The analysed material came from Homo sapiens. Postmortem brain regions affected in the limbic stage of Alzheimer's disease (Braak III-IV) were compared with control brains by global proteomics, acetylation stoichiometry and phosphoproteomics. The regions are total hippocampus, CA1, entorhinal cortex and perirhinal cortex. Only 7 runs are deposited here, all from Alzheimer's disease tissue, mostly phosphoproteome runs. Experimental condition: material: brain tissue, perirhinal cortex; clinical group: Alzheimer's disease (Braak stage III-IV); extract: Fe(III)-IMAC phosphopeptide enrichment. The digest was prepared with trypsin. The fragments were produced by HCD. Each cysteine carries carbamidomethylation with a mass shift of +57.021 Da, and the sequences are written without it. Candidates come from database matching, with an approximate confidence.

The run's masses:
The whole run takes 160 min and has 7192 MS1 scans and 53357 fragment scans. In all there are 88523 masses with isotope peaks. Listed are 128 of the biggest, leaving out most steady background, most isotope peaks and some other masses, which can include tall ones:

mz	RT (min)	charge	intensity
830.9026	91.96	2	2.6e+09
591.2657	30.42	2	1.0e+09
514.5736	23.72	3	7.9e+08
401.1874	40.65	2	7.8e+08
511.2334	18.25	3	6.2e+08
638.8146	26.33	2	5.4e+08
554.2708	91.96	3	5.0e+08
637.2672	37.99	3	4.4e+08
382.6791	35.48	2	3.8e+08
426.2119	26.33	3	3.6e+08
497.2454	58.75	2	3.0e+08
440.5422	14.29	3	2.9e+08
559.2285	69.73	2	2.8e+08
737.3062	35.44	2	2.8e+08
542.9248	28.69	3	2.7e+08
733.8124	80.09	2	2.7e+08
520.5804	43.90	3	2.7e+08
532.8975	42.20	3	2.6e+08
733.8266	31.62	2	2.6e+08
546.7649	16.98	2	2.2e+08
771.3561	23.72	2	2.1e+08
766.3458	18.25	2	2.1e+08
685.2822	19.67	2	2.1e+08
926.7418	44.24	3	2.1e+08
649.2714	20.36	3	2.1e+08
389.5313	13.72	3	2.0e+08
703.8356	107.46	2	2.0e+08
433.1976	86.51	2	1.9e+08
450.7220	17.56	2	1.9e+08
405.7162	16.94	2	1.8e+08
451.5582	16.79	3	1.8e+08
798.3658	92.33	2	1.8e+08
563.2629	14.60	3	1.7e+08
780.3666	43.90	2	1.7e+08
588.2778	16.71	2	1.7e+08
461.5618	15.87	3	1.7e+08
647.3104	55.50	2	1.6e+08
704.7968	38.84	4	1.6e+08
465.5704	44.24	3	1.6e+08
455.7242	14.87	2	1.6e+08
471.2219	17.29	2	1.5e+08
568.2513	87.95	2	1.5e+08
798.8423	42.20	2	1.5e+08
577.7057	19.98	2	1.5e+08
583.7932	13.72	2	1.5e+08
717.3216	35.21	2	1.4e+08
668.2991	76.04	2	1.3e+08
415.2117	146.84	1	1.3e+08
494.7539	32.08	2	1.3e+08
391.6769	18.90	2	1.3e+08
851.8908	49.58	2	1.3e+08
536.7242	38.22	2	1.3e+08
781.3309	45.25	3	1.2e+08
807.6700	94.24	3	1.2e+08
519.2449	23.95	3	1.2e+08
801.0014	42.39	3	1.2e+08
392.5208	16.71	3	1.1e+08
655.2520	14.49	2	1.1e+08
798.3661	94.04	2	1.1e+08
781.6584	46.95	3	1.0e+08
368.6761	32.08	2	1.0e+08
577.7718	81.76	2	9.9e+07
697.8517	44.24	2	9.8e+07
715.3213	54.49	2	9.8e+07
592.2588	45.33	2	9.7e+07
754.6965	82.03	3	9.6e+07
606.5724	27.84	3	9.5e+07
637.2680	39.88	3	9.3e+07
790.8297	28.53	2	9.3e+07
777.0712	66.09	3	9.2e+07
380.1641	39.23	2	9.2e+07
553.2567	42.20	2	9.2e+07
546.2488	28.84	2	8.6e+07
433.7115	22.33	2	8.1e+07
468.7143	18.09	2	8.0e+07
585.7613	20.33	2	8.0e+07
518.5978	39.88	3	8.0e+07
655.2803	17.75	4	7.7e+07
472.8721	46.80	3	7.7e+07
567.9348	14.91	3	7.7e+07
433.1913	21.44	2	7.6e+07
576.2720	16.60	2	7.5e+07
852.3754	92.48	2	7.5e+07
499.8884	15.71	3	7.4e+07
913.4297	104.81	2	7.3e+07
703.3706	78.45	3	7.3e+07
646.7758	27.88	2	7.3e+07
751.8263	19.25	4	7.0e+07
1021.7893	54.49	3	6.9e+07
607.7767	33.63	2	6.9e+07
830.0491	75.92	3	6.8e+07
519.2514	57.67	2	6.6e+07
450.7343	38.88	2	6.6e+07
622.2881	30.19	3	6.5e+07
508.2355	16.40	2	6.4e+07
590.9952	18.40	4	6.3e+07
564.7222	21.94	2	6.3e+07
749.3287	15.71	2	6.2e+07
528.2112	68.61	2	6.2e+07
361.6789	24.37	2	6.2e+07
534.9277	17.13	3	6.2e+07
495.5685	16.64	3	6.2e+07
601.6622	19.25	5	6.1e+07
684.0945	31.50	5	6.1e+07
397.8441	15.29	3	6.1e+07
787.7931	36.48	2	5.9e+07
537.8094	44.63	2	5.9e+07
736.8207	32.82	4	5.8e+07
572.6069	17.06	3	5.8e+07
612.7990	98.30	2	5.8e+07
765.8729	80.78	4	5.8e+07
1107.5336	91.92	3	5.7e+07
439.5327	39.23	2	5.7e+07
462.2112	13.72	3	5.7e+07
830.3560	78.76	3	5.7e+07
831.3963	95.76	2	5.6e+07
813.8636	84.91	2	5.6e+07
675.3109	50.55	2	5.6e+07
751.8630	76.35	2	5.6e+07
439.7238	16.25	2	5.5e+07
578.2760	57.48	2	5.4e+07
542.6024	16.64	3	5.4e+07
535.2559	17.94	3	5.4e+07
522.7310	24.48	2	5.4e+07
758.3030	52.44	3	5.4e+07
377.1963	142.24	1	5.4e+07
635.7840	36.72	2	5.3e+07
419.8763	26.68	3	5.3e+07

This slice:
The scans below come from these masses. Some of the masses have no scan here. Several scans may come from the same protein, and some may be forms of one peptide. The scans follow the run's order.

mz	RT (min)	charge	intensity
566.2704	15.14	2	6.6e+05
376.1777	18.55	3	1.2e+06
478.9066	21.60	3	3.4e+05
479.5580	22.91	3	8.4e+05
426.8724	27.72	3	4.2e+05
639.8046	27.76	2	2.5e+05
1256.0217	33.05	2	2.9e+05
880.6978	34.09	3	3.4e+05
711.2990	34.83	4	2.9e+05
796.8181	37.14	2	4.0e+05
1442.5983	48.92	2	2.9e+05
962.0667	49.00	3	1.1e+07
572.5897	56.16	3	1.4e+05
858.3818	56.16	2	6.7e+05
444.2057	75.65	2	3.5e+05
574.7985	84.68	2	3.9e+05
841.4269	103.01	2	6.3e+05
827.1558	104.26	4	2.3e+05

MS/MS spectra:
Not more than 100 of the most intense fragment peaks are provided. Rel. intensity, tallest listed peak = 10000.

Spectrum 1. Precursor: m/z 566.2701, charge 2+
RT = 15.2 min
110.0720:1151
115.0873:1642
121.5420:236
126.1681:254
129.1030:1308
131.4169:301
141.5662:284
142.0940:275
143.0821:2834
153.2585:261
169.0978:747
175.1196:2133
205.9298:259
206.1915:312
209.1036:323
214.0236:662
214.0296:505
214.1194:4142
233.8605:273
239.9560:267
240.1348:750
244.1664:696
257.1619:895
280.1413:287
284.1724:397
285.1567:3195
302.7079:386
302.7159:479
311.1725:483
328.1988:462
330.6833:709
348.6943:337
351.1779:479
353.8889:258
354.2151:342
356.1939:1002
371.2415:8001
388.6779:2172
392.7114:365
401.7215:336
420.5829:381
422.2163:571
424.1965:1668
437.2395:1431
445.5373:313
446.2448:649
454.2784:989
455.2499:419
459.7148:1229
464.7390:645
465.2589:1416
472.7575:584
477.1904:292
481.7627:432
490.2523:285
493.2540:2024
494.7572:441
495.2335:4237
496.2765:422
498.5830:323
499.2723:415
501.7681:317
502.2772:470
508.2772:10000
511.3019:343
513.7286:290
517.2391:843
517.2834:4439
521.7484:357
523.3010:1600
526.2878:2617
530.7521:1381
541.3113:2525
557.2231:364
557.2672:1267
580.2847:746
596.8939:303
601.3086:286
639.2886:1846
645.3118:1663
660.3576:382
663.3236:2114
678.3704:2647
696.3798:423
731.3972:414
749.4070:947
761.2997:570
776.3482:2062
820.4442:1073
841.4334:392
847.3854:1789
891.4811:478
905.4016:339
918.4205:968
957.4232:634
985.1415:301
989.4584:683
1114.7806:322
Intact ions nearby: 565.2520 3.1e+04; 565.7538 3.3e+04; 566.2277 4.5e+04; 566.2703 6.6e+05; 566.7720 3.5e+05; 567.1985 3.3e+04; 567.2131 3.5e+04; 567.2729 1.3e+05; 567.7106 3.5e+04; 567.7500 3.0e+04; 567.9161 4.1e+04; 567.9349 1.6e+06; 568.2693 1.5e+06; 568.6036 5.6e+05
Best hit: AAAAAHST(+79.97)PVR (secure)
Protein: Band 4.1-like protein 3 (EPB41L3, Q9Y2J2)
Marked peaks:
371.2415 y3
517.2834 parent-H3PO4++
495.2335 y9++
214.1194 b3
285.1567 b4
143.0821 b2
678.3704 y6-H3PO4
541.3113 y5-H3PO4
388.6779 y6++
175.1196 y1
663.3236 b8-H3PO4
776.3482 y6
493.2540 b6
639.2886 y5
847.3854 y7
424.1965 y7++
115.0873 a2
465.2589 a6
530.7521 y10++
557.2672 parent-H2O++
459.7148 y8++
110.0720 immonium H
820.4442 y8-H3PO4
356.1939 b5
454.2784 y4-H3PO4
918.4205 y8
749.4070 y7-H3PO4
257.1619 y2-NH3
580.2847 b7
989.4584 y9
446.2448 y9-H3PO4++
957.4232 b10
761.2997 b8
351.1779 internal AAAH
891.4811 y9-H3PO4
328.1988 a5
481.7627 y10-H3PO4++
521.7484 y10-H2O++
354.2151 y3-NH3
209.1036 internal AH
280.1413 internal AAH

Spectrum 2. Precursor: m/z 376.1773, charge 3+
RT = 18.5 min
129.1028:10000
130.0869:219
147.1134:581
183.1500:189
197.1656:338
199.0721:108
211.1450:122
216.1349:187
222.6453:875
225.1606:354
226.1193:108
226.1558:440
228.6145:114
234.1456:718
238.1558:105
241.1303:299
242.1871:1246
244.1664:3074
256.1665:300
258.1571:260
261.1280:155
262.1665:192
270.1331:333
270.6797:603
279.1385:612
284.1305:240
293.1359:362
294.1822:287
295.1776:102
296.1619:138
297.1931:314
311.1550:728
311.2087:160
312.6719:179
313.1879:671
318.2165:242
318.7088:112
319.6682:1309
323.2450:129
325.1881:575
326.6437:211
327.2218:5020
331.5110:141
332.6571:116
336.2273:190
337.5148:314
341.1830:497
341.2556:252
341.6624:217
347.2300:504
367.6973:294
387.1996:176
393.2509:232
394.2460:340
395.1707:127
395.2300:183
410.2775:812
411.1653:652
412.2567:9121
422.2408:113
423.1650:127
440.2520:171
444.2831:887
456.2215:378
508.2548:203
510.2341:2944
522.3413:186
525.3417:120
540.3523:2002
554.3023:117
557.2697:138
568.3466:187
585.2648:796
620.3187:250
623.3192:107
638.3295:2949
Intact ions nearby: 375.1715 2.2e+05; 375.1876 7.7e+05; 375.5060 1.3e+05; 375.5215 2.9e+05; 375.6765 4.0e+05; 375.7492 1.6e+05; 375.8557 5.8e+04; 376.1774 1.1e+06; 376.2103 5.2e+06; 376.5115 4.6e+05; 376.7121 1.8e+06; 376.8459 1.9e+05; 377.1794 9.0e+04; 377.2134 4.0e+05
Best hit: TRES(+79.97)EPLSK (probable)
Protein: Monocarboxylate transporter 2 (SLC16A7, O60669)
Marked peaks:
129.1028 y1-H2O
444.2831 y4
222.6453 y4++
585.2648 b5-H3PO4
234.1456 y2
147.1134 y1
347.2300 y3
456.2215 b4-H3PO4
293.1359 b5-H3PO4++
241.1303 b2-NH3
258.1571 b2
130.0869 y1-NH3
341.6624 b6-H3PO4++
216.1349 y2-H2O
387.1996 b3
228.6145 b4-H3PO4++

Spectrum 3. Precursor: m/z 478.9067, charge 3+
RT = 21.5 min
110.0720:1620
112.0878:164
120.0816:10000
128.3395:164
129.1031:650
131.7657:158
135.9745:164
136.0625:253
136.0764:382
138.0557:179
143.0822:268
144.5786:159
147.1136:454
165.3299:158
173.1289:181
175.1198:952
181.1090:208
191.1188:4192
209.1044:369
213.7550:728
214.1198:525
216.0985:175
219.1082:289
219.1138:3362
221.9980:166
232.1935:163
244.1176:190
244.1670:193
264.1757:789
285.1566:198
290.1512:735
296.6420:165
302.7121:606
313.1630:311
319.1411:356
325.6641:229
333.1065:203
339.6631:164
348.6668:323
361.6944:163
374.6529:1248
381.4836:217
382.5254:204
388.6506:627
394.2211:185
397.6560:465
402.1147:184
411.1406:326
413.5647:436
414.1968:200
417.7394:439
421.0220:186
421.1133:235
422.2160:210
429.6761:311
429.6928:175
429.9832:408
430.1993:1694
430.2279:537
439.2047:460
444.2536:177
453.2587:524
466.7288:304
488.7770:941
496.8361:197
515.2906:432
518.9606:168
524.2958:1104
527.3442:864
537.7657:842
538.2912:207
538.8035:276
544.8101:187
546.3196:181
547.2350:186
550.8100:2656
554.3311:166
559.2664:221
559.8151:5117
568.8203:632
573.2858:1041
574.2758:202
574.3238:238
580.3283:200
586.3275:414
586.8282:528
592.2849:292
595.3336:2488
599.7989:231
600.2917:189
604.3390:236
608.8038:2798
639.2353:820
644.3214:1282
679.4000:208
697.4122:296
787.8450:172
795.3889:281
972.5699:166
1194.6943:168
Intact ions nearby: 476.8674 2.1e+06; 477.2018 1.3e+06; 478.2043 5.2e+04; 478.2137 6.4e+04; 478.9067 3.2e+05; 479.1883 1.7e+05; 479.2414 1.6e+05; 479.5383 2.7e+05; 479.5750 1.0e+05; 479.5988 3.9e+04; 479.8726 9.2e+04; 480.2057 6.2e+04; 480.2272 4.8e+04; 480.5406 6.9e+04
Best hit: FAAAAAHST(+79.97)PVRR (uncertain); FAAAAAHS(+79.97)TPVRR (uncertain)
The doubt is over which residue is modified.
Protein: Band 4.1-like protein 3 (EPB41L3, Q9Y2J2)
Marked peaks, assuming the first:
120.0816 immonium F
559.8151 y11-H3PO4++
191.1188 a2
219.1138 b2
608.8038 y11++
595.3336 y12-H3PO4++
110.0720 immonium H
644.3214 y12++
524.2958 y10-H3PO4++
573.2858 y10++
175.1198 y1
488.7770 y9-H3PO4++
527.3442 y4
537.7657 y9++
264.1757 y4++
290.1512 b3
214.1198 internal AAA
453.2587 y8-H3PO4++
417.7394 y7-H3PO4++
209.1044 internal AH
466.7288 y7++
697.4122 y6-H3PO4
795.3889 y6
143.0822 internal AA
599.7989 y11-H2O++
181.1090 internal AH-CO
382.5254 y10+++
285.1566 internal AAAA
600.2917 y11-NH3++
112.0878 immonium R-NH3

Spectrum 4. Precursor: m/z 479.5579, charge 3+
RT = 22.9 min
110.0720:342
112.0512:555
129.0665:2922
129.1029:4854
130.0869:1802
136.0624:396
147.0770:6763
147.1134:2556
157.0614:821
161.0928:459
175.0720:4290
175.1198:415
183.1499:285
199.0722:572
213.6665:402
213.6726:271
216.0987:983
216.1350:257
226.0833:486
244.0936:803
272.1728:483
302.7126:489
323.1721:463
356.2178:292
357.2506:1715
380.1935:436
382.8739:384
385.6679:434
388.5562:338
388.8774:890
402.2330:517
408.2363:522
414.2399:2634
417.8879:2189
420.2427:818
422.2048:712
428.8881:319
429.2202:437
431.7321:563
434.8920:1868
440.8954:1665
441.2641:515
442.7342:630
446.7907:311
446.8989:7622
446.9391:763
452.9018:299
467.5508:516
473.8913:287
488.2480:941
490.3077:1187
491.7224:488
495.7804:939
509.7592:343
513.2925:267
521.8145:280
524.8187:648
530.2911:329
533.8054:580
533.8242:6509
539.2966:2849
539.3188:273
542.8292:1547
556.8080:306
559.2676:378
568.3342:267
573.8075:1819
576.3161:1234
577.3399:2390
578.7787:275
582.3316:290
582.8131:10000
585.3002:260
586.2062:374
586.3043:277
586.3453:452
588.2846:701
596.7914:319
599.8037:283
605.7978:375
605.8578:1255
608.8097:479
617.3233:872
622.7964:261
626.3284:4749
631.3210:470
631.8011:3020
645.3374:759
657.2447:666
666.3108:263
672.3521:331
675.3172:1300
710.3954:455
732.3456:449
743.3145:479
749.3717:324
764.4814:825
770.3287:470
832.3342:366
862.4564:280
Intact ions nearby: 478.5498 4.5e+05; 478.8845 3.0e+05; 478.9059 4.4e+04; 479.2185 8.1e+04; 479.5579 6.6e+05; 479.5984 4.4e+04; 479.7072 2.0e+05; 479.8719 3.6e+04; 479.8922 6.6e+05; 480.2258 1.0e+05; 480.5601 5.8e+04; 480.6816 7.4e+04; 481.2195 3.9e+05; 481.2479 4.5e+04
Best hit: SSSSKLS(+79.97)RS(+79.97)PLK (secure)
Protein: Band 4.1-like protein 3 (EPB41L3, Q9Y2J2)
Marked peaks:
582.8131 y10-H3PO4++
446.8989 parent-H3PO4+++
147.0770 a2
129.1029 y1-H2O
626.3284 y11-H3PO4++
175.0720 b2
631.8011 y10++
539.2966 y9-H3PO4++
147.1134 y1
130.0869 y1-NH3
357.2506 y3
675.3172 y11++
495.7804 y8-H3PO4++
157.0614 b2-H2O
244.0936 b3-H2O
588.2846 y9++
431.7321 y7-H3PO4++
491.7224 b9-H3PO4++
749.3717 y6-H3PO4
596.7914 b11-H3PO4++
862.4564 y7-H3PO4
666.3108 y11-H2O++
622.7964 y10-H2O++
216.1350 internal SK

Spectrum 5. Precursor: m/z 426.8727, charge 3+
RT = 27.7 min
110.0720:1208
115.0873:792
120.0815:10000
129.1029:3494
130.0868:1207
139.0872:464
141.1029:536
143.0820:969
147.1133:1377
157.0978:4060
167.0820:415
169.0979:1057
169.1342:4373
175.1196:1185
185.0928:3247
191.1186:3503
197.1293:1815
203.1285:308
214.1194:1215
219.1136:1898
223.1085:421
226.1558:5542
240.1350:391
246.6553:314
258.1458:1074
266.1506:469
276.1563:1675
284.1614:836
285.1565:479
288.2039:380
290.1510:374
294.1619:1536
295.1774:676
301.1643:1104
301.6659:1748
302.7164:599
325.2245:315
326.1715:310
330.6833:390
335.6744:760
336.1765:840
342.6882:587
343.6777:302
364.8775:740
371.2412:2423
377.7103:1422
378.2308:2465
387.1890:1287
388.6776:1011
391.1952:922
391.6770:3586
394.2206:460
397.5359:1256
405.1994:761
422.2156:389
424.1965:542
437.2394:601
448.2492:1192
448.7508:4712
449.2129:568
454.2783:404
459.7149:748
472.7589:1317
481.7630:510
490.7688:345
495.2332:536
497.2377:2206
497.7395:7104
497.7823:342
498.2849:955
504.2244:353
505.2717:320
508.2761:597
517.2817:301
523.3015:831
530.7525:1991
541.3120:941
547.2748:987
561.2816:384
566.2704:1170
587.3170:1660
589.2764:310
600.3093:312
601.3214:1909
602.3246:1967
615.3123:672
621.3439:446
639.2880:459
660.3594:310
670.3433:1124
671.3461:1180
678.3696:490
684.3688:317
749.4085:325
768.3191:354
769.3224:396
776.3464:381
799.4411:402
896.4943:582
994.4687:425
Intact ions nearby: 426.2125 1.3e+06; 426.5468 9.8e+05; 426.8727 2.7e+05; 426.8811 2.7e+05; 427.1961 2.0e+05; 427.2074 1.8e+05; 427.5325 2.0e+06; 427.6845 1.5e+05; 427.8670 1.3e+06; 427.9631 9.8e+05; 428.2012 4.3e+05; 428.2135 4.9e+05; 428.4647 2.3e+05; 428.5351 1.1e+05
Relative to scan 1, this peptide measures about 147.07 Da heavier. The peaks in common include scan 1's y3, y5, y6, y6++, y7++, y8++, y9++ and y10++. Moved by the same mass: scan 1's b2 to 290.1510 (b3 here).
Best hit: FAAAAAHST(+79.97)PVR (probable); FAAAAAHS(+79.97)TPVR (outside chance)
The doubt is over which residue is modified.
Protein: Band 4.1-like protein 3 (EPB41L3, Q9Y2J2)
Marked peaks, assuming the first:
120.0815 immonium F
191.1186 a2
371.2412 y3
530.7525 y10++
219.1136 b2
214.1194 internal AAA
110.0720 immonium H
175.1196 y1
566.2704 y11++
388.6776 y6++
541.3120 y5-H3PO4
459.7149 y8++
424.1965 y7++
495.2332 y9++
481.7630 y10-H3PO4++
678.3696 y6-H3PO4
285.1565 internal AAAA
639.2880 y5
454.2783 y4-H3PO4
776.3464 y6
290.1510 b3
749.4085 y7-H3PO4
517.2817 y11-H3PO4++

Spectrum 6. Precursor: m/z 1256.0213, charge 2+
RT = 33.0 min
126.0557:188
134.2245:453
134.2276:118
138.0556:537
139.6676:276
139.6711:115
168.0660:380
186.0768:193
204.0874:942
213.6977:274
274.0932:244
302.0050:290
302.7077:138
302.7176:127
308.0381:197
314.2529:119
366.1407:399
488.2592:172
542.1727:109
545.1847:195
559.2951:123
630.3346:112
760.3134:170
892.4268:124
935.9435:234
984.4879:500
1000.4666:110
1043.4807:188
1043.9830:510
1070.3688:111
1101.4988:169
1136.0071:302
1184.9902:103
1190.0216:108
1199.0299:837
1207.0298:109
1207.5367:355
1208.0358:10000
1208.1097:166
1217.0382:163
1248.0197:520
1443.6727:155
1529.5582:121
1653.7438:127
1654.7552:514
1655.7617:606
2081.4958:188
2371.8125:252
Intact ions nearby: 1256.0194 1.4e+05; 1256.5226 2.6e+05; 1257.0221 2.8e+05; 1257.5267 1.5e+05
Best hit: S(+79.97)GSDSESKPDQEAEPQEAAGAQGR (favoured); SGS(+79.97)DSESKPDQEAEPQEAAGAQGR (outside chance)
The doubt is over which residue is modified.
Protein: Band 4.1-like protein 3 (EPB41L3, Q9Y2J2), if the peptide is right
Marked peaks, assuming the first:
984.4879 y10
545.1847 b6-H3PO4
488.2592 y5
760.3134 b8-H3PO4
1653.7438 y16
559.2951 y6
630.3346 y7
1070.3688 b10
1207.0298 parent-H3PO4++

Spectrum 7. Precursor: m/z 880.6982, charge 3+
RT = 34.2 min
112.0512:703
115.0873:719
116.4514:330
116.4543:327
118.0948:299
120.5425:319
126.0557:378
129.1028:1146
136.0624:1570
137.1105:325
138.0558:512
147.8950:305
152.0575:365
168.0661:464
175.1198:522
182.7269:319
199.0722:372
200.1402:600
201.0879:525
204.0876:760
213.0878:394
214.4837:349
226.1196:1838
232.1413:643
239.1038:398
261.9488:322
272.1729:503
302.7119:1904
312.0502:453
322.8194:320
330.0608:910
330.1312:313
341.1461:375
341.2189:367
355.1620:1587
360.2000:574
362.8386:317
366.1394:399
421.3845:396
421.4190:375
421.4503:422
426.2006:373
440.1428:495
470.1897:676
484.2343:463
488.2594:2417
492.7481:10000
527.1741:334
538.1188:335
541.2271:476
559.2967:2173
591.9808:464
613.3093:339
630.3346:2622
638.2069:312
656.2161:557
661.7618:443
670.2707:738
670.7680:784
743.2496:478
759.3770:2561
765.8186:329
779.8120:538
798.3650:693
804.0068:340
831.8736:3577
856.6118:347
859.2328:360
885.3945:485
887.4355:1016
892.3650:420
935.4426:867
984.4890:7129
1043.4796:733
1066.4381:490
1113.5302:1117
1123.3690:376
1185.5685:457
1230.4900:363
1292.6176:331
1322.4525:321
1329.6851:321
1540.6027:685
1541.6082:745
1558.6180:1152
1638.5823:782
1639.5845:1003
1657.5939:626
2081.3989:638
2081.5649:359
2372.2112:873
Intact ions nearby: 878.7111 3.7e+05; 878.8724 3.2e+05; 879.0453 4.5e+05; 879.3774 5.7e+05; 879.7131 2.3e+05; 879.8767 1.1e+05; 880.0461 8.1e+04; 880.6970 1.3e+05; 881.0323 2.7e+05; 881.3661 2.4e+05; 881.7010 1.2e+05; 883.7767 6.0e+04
Best hit: ES(+79.97)GSDSESKPDQEAEPQEAAGAQGR (uncertain); ESGS(+79.97)DSESKPDQEAEPQEAAGAQGR (uncertain)
The doubt is over which residue is modified.
Protein: Band 4.1-like protein 3 (EPB41L3, Q9Y2J2)
Marked peaks, assuming the first:
492.7481 y10++
984.4890 y10
630.3346 y7
759.3770 y8
488.2594 y5
559.2967 y6
226.1196 internal PQ
355.1620 internal EPQ
1558.6180 b15-H3PO4
1113.5302 y11
887.4355 y9
1639.5845 b15-NH3
1638.5823 b15-H2O
670.2707 internal PDQEAE
470.1897 internal PDQE
232.1413 y2
360.2000 y3
779.8120 b15-H3PO4++
201.0879 internal EA
175.1198 y1
541.2271 internal PDQEA
484.2343 y10-NH3++
892.3650 b17-H3PO4++
213.0878 internal PD
341.1461 internal PDQ
426.2006 internal AEPQ
199.0722 b2-H3PO4
859.2328 b8
613.3093 y7-NH3
538.1188 b5-H2O
330.1312 internal EAE

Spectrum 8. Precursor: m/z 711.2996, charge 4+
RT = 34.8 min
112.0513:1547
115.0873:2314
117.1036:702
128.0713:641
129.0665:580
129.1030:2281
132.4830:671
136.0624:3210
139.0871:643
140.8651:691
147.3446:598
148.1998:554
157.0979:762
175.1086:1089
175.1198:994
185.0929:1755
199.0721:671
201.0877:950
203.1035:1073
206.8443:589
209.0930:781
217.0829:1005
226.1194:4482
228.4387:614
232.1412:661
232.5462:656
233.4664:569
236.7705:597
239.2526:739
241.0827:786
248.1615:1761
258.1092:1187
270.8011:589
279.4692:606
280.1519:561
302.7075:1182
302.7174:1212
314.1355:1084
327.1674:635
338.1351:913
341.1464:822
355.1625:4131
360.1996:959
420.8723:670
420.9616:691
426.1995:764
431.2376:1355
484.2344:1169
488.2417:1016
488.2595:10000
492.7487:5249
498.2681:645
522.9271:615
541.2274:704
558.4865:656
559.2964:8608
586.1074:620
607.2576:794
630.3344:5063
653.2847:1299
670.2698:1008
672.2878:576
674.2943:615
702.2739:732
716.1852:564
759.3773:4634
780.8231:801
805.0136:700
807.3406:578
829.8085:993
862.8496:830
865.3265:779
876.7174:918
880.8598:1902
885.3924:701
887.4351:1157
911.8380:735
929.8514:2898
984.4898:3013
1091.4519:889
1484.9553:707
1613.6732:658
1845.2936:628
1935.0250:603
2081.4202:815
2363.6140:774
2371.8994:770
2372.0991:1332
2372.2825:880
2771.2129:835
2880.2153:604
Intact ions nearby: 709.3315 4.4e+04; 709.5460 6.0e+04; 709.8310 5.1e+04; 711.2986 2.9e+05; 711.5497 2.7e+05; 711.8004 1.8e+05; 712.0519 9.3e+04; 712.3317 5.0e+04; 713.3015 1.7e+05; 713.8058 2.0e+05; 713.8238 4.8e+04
Best hit: TTESGSDS(+79.97)ESKPDQEAEPQEAAGAQGR (outside chance); TTESGS(+79.97)DSESKPDQEAEPQEAAGAQGR (outside chance); TTESGSDSES(+79.97)KPDQEAEPQEAAGAQGR (outside chance); TTES(+79.97)GSDSESKPDQEAEPQEAAGAQGR (outside chance)
The doubt is over which residue is modified.
Protein: Band 4.1-like protein 3 (EPB41L3, Q9Y2J2)
Marked peaks, assuming the first:
488.2595 y5
559.2964 y6
492.7487 y10++
630.3344 y7
759.3773 y8
226.1194 internal PQ
355.1625 internal EPQ
984.4898 y10
929.8514 b17++
880.8598 b17-H3PO4++
185.0929 b2-H2O
431.2376 y4
258.1092 internal QE
484.2344 y10-NH3++
887.4351 y9
175.1086 a2
314.1355 b3-H2O
203.1035 b2
670.2698 internal PDQEAE
217.0829 internal ES
175.1198 y1
829.8085 b15++
360.1996 y3
201.0877 internal EA
1091.4519 b11-H3PO4
341.1464 internal PDQ
780.8231 b15-H3PO4++
865.3265 b16++
426.1995 internal AEPQ
541.2274 internal PDQEA
199.0721 internal ES-H2O
232.1412 y2
129.0665 internal AG
280.1519 y6++

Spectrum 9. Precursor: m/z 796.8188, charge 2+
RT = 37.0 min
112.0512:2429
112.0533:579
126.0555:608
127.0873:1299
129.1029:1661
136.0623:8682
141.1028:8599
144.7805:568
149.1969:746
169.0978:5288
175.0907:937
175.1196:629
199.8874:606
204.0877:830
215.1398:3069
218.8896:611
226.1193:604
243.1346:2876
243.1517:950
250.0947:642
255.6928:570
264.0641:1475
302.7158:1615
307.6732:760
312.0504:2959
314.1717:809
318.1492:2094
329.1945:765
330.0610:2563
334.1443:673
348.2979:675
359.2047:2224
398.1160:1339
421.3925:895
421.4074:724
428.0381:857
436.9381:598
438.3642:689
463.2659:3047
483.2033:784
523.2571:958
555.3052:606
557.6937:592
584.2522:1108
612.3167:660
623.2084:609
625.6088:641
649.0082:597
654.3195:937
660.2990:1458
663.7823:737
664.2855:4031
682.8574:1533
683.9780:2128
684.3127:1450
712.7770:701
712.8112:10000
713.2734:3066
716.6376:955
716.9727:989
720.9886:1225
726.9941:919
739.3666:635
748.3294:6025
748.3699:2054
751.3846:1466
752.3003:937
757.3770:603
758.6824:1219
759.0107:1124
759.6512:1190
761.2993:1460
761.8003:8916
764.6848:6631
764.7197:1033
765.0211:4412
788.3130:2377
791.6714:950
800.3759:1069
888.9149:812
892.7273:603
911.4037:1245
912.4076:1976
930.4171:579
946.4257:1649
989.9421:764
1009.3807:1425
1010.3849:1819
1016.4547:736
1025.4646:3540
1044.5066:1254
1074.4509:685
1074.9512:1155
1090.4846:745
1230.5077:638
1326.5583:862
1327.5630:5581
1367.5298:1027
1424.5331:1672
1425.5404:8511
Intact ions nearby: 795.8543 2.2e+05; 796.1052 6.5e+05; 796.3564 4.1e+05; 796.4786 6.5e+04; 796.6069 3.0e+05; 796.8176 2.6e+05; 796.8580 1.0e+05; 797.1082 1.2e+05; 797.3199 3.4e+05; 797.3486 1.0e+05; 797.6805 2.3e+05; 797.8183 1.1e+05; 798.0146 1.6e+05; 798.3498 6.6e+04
Best hit: APPGCTPCPES(+79.97)PSR (secure)
Protein: Protein LRATD1 (LRATD1, Q96KN4)
Marked peaks:
141.1028 a2
169.0978 b2
359.2047 y3
1424.5331 y12
761.2993 y13++
1009.3807 y8
911.4037 y8-H3PO4
584.2522 b6
654.3195 y6-H3PO4
752.3003 y6
1326.5583 y12-H3PO4
483.2033 b5
663.7823 y12-H3PO4++
712.7770 y12++
175.1196 y1

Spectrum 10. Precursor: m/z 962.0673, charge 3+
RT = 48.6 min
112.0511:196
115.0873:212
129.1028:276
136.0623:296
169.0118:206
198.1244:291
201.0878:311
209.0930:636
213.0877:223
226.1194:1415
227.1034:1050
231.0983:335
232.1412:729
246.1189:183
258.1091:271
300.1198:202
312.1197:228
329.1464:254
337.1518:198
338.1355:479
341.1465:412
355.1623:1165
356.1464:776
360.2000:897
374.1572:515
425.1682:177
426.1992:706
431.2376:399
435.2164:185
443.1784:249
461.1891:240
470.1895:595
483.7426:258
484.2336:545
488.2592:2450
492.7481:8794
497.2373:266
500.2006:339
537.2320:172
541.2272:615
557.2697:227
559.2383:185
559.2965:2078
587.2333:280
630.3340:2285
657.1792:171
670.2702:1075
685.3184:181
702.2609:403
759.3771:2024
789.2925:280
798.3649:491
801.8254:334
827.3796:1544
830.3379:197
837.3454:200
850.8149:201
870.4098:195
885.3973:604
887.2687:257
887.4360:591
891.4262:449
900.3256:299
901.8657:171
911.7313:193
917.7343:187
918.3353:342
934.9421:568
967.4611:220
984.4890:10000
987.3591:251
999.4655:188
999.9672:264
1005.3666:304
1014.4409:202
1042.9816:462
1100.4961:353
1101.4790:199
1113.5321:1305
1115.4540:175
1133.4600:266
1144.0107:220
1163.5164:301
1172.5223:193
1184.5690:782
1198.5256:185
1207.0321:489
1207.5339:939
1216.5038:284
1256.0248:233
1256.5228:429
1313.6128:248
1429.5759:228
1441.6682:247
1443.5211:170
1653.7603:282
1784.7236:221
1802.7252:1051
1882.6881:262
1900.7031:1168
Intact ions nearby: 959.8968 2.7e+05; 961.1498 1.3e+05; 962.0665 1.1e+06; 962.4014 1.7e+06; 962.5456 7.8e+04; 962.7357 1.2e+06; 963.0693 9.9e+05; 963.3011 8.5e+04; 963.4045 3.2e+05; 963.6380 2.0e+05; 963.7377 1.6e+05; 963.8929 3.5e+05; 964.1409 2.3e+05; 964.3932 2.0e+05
Best hit: (+42.01)-TTESGS(+79.97)DSESKPDQEAEPQEAAGAQGR (favoured); (+42.01)-TTES(+79.97)GSDSESKPDQEAEPQEAAGAQGR (outside chance)
The doubt is over which residue is modified.
Protein: Band 4.1-like protein 3 (EPB41L3, Q9Y2J2)
Marked peaks, assuming the first:
984.4890 y10
492.7481 y10++
488.2592 y5
630.3340 y7
559.2965 y6
759.3771 y8
827.3796 y16++
226.1194 internal PQ
1113.5321 y11
1900.7031 b17
355.1623 internal EPQ
670.2702 internal PDQEAE
1802.7252 b17-H3PO4
227.1034 b2-H2O
1207.5339 y24-H3PO4++ M+1
360.2000 y3
1184.5690 y12
356.1464 b3-H2O
232.1412 y2
426.1992 internal AEPQ
541.2272 internal PDQEA
470.1895 internal PDQE
887.4360 y9
934.9421 y18++
484.2336 y10-NH3++
374.1572 b3
1207.0321 y24-H3PO4++
1042.9816 y20++
891.4262 y17++
1256.5228 y24++ M+1
341.1465 internal PDQ
702.2609 b7-H3PO4
431.2376 y4
1100.4961 y21++
918.3353 b9-H3PO4
500.2006 b5-H2O
231.0983 internal TE
801.8254 b15-H3PO4++
201.0878 internal EA
1005.3666 b10-H3PO4
1163.5164 y23-H3PO4++
198.1244 internal PQ-CO
1653.7603 y16
587.2333 b6-H3PO4
789.2925 b8-H3PO4
258.1091 internal QE
497.2373 internal PQEAA
1133.4600 b11-H3PO4
999.9672 y19++ M+1
1882.6881 b17-H2O
483.7426 y10-H2O++
887.2687 b8
329.1464 internal QEA
443.1784 b4-H2O
1313.6128 y13
1441.6682 y14
461.1891 b4
1256.0248 y24++
557.2697 y11++
213.0877 internal PD
967.4611 y10-NH3
850.8149 b15++
837.3454 b16-H3PO4++
337.1518 internal EPQ-H2O
870.4098 y9-NH3
999.4655 y19++
435.2164 y9-H2O++
901.8657 b17-H3PO4++
1443.5211 b13

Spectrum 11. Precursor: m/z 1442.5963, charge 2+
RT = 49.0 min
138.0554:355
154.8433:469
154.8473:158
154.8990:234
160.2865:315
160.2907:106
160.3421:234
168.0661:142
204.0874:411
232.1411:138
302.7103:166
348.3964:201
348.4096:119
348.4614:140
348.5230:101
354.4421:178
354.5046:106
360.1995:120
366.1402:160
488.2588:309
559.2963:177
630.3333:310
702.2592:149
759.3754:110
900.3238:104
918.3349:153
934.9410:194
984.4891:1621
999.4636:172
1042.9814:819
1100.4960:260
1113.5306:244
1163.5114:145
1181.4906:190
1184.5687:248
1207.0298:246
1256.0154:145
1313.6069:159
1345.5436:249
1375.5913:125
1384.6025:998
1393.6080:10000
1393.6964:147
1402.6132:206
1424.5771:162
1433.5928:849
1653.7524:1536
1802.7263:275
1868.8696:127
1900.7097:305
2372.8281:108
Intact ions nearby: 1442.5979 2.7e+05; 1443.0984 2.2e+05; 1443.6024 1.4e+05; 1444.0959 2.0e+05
Best hit: (+42.01)-TTESGS(+79.97)DSESKPDQEAEPQEAAGAQGR (favoured); (+42.01)-TTES(+79.97)GSDSESKPDQEAEPQEAAGAQGR (outside chance)
The doubt is over which residue is modified.
Protein: Band 4.1-like protein 3 (EPB41L3, Q9Y2J2)
Marked peaks, assuming the first:
1393.6080 parent-H3PO4++
984.4891 y10
1653.7524 y16
1433.5928 parent-H2O++
1042.9814 y20++
630.3333 y7
488.2588 y5
1900.7097 b17
1802.7263 b17-H3PO4
1100.4960 y21++
1345.5436 b13-H3PO4
1184.5687 y12
1207.0298 y24-H3PO4++
1113.5306 y11
934.9410 y18++
559.2963 y6
999.4636 y19++
1313.6069 y13
918.3349 b9-H3PO4
702.2592 b7-H3PO4
1256.0154 y24++
1163.5114 y23-H3PO4++
232.1411 y2
1868.8696 y18
360.1995 y3
759.3754 y8

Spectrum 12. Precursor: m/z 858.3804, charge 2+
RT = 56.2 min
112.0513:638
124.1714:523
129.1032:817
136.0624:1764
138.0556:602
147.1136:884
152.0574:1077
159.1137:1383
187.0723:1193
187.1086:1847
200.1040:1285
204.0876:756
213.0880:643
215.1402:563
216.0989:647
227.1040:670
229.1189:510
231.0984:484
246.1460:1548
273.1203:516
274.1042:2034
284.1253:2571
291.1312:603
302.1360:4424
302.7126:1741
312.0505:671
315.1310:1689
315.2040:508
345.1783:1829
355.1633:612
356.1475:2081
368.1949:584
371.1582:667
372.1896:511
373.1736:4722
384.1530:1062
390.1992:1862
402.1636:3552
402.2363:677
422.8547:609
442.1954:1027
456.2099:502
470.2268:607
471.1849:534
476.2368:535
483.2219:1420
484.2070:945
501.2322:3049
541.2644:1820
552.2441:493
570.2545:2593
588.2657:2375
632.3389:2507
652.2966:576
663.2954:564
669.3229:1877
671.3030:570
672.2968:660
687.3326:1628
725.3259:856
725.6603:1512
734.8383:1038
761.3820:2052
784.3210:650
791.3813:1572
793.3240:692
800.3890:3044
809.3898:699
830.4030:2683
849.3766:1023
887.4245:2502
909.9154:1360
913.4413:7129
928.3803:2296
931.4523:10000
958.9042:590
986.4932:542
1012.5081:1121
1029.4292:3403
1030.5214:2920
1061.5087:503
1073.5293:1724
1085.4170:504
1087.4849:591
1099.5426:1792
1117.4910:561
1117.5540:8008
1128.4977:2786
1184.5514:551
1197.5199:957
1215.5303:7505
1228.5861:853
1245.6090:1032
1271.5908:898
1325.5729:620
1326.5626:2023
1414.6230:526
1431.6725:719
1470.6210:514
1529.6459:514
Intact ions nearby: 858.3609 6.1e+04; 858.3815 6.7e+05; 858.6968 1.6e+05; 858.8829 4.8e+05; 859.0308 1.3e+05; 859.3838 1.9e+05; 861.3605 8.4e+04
Best hit: VSN(+0.98)AQSVTS(+79.97)ERETNI (probable)
Protein: Monocarboxylate transporter 2 (SLC16A7, O60669)
Marked peaks:
931.4523 y8-H3PO4
1117.5540 y10-H3PO4
1215.5303 y10
373.1736 b4
302.1360 b3
402.1636 internal SN(+0.98)AQ
1029.4292 y8
501.2322 b5
1030.5214 y9-H3PO4
1128.4977 y9
830.4030 y7-H3PO4
570.2545 b6-H2O
284.1253 b3-H2O
632.3389 y5
588.2657 b6
928.3803 y7
356.1475 b4-NH3
761.3820 y6
274.1042 internal SN(+0.98)A
1326.5626 y11-NH3
669.3229 b7-H2O
187.1086 b2
345.1783 a4
315.1310 internal N(+0.98)AQ
687.3326 b7
246.1460 y2
483.2219 b5-H2O
159.1137 a2
200.1040 internal AQ
187.0723 internal N(+0.98)A
1245.6090 y11-H3PO4
849.3766 parent-H2O++
1197.5199 y10-H2O
484.2070 b5-NH3
1271.5908 b12-H3PO4
1431.6725 y13-H3PO4
809.3898 parent-H3PO4++
672.2968 y11++
784.3210 b14-NH3++
216.0989 internal QS
213.0880 internal ET-H2O
1325.5729 y11-H2O
355.1633 b4-H2O
663.2954 y11-H2O++
476.2368 y4
1414.6230 y12
1470.6210 b13
1529.6459 y13
229.1189 y2-NH3
231.0984 internal ET

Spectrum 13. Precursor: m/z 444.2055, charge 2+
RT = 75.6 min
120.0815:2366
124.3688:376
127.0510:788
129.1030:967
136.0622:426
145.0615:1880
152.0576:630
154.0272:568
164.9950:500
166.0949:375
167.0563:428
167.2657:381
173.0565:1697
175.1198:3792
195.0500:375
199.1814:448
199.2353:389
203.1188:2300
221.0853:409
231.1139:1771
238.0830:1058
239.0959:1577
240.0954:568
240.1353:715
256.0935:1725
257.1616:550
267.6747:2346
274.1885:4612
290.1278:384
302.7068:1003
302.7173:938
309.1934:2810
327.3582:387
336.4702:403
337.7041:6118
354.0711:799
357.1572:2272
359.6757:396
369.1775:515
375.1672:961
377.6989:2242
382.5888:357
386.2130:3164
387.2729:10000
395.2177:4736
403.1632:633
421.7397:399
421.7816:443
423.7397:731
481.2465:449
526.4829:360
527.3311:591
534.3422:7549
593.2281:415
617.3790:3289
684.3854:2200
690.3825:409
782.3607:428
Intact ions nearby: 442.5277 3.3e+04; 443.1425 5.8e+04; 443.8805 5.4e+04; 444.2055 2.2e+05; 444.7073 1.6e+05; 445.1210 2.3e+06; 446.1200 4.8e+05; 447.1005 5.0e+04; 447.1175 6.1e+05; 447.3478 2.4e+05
Best hit: DGT(+79.97)FLVR (secure)
Protein: Phosphatidylinositol 3-kinase regulatory subunit alpha (PIK3R1, P27986) (or a close relative)
Marked peaks:
387.2729 y3
534.3422 y4
337.7041 y6-H3PO4++
395.2177 parent-H3PO4++
274.1885 y2
175.1198 y1
617.3790 y5-H3PO4
309.1934 y5-H3PO4++
120.0815 immonium F
267.6747 y4++
145.0615 a2
256.0935 b3-H3PO4
173.0565 b2
354.0711 b3
403.1632 b4-H3PO4
257.1616 y2-NH3

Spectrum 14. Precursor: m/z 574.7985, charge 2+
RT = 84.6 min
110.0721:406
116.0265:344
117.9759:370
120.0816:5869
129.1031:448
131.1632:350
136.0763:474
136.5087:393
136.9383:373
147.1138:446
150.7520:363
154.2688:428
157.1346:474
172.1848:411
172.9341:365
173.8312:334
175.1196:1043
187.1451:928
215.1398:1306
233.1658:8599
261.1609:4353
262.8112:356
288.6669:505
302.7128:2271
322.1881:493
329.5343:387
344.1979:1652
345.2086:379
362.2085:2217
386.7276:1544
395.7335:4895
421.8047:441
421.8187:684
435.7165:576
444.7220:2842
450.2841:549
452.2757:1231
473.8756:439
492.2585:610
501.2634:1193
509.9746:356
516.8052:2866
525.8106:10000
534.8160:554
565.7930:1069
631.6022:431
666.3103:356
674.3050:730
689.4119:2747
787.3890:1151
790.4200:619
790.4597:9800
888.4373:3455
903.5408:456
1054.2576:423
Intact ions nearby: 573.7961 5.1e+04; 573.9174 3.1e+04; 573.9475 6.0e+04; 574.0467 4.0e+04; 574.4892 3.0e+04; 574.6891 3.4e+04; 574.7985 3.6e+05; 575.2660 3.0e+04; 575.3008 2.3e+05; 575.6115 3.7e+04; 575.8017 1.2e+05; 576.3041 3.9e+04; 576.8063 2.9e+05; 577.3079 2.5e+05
Best hit: FLTLGS(+79.97)KFR (secure)
Protein: Band 4.1-like protein 3 (EPB41L3, Q9Y2J2) (or a close relative)
Marked peaks:
525.8106 parent-H3PO4++
790.4597 y7-H3PO4
233.1658 a2
120.0816 immonium F
395.7335 y7-H3PO4++
261.1609 b2
888.4373 y7
444.7220 y7++
689.4119 y6-H3PO4
362.2085 b3
344.1979 b3-H2O
215.1398 internal LT
452.2757 y8-H3PO4++
501.2634 y8++
787.3890 y6
565.7930 parent-H2O++
175.1196 y1
187.1451 internal LT-CO
674.3050 y5
492.2585 y8-H2O++
435.7165 y7-H2O++
450.2841 y3
288.6669 y5-H3PO4++
322.1881 y2
903.5408 y8-H3PO4
345.2086 y6-H3PO4++

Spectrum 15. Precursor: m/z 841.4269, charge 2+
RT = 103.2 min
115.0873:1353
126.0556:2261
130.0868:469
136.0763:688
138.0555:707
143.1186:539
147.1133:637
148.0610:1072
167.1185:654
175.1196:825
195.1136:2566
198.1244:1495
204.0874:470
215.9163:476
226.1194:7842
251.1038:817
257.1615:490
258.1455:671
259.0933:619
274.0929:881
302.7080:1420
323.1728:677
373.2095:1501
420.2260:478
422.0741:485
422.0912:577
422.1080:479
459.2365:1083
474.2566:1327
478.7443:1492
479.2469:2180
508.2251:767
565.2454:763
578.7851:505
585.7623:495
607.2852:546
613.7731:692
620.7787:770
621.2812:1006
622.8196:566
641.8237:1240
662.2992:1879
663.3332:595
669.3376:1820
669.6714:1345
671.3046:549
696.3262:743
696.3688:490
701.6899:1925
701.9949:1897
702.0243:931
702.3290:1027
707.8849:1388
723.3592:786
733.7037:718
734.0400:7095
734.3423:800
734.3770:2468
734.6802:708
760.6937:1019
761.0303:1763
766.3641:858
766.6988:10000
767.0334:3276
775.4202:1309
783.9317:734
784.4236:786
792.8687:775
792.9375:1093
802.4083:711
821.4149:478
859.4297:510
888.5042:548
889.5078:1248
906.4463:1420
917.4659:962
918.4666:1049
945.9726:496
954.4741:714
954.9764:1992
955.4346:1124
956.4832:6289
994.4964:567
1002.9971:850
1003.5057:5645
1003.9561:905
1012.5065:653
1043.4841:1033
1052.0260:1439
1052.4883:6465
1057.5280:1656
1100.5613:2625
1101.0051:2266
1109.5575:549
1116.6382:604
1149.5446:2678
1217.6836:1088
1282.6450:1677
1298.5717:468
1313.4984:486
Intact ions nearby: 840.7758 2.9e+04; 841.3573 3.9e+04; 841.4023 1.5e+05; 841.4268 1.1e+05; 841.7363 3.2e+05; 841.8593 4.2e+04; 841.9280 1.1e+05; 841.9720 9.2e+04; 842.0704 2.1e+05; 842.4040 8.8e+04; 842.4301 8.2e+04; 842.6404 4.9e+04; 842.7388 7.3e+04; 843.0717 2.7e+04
Best hit: GISQT(+79.97)NLITTVTPEK (favoured); GIS(+79.97)QTNLITTVTPEK (outside chance)
The doubt is over which residue is modified.
Protein: Band 4.1-like protein 3 (EPB41L3, Q9Y2J2)
Marked peaks, assuming the first:
373.2095 y3
474.2566 y4
775.4202 y7
258.1455 b3
147.1133 y1
888.5042 y8
143.1186 a2
696.3688 b7-H3PO4
130.0868 y1-NH3

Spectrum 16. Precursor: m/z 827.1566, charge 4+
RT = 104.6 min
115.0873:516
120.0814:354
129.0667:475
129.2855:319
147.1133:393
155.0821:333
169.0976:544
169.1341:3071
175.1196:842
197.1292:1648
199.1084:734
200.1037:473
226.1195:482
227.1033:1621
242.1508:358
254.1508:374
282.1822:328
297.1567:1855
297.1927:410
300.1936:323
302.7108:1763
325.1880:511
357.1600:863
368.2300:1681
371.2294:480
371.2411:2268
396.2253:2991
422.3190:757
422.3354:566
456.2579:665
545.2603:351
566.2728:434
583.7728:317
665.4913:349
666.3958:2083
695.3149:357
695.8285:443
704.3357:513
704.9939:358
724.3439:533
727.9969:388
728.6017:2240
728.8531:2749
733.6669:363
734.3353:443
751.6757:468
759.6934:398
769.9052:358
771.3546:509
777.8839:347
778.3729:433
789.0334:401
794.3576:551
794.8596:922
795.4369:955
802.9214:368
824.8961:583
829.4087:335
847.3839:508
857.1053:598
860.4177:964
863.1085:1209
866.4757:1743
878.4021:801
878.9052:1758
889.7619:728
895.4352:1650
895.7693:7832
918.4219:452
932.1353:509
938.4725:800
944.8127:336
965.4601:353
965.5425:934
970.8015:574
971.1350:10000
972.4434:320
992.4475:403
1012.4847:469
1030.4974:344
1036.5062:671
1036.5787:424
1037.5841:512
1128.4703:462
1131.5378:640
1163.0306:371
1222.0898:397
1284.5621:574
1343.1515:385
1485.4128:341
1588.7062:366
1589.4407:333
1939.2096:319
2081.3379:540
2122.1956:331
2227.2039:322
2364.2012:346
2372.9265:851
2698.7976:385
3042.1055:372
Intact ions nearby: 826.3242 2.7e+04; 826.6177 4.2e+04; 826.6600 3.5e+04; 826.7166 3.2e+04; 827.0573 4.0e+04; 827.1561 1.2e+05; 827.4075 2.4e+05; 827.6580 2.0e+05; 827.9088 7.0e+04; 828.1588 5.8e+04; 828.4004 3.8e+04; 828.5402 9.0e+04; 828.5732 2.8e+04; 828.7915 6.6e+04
Against scan 5, this peptide measures about 2027.00 Da heavier. Shared peaks include that scan's y1, y3 and y11++.
Best hit: AGAPVPEPPKEEQQQALEQFAAAAAHST(+79.97)PVR (uncertain); AGAPVPEPPKEEQQQALEQFAAAAAHS(+79.97)TPVR (outside chance)
The doubt is over which residue is modified.
Protein: Band 4.1-like protein 3 (EPB41L3, Q9Y2J2)
Marked peaks, assuming the first:
396.2253 b5
371.2411 y3
297.1567 b4
368.2300 a5
895.4352 y24+++
860.4177 y16++
175.1196 y1
1131.5378 y11
824.8961 y15++
970.8015 y26+++
847.3839 y7
129.0667 b2
200.1037 b3
918.4219 y8
566.2728 y11++
695.3149 y13-NH3++
120.0814 immonium F
829.4087 b16++

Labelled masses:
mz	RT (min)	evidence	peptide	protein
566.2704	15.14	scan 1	AAAAAHST(+79.97)PVR	EPB41L3
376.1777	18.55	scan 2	TRES(+79.97)EPLSK	SLC16A7
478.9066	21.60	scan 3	FAAAAAHST(+79.97)PVRR (site uncertain)	EPB41L3
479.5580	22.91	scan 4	SSSSKLS(+79.97)RS(+79.97)PLK	EPB41L3
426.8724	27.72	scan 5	FAAAAAHST(+79.97)PVR (site uncertain)	EPB41L3
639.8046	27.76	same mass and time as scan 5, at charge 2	FAAAAAHST(+79.97)PVR (site uncertain)	EPB41L3
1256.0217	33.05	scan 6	S(+79.97)GSDSESKPDQEAEPQEAAGAQGR (uncertain)	EPB41L3, if the peptide is right
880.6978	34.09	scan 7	ES(+79.97)GSDSESKPDQEAEPQEAAGAQGR (site uncertain)	EPB41L3
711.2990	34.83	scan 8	TTESGSDS(+79.97)ESKPDQEAEPQEAAGAQGR (site uncertain)	EPB41L3
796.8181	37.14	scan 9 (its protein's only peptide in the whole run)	APPGCTPCPES(+79.97)PSR	LRATD1 (rests on one peptide)
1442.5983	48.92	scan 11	(+42.01)-TTESGS(+79.97)DSESKPDQEAEPQEAAGAQGR (site uncertain)	EPB41L3
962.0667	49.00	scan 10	(+42.01)-TTESGS(+79.97)DSESKPDQEAEPQEAAGAQGR (site uncertain)	EPB41L3
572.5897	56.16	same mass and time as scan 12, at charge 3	VSN(+0.98)AQSVTS(+79.97)ERETNI	SLC16A7
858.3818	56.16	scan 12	VSN(+0.98)AQSVTS(+79.97)ERETNI	SLC16A7
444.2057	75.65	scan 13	DGT(+79.97)FLVR	PIK3R1 (or a close relative)
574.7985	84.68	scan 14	FLTLGS(+79.97)KFR	EPB41L3 (or a close relative)
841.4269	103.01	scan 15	GISQT(+79.97)NLITTVTPEK (site uncertain)	EPB41L3
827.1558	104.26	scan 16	AGAPVPEPPKEEQQQALEQFAAAAAHST(+79.97)PVR (site uncertain)	EPB41L3

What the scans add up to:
- Scans 1, 3, 4, 5, 7, 8, 10, 11, 14, 15 and 16: 9 peptides of Band 4.1-like protein 3 (EPB41L3, Q9Y2J2). These scans cover residues 2-60, 91-102, 399-407 and 458-472 of its 1087 residues. 1 of the peptides could also come from a close relative. Scan 6 may belong here too.
- Scans 2 and 12: 2 peptides of Monocarboxylate transporter 2 (SLC16A7, O60669). These scans cover residues 445-453 and 464-478 of its 478 residues.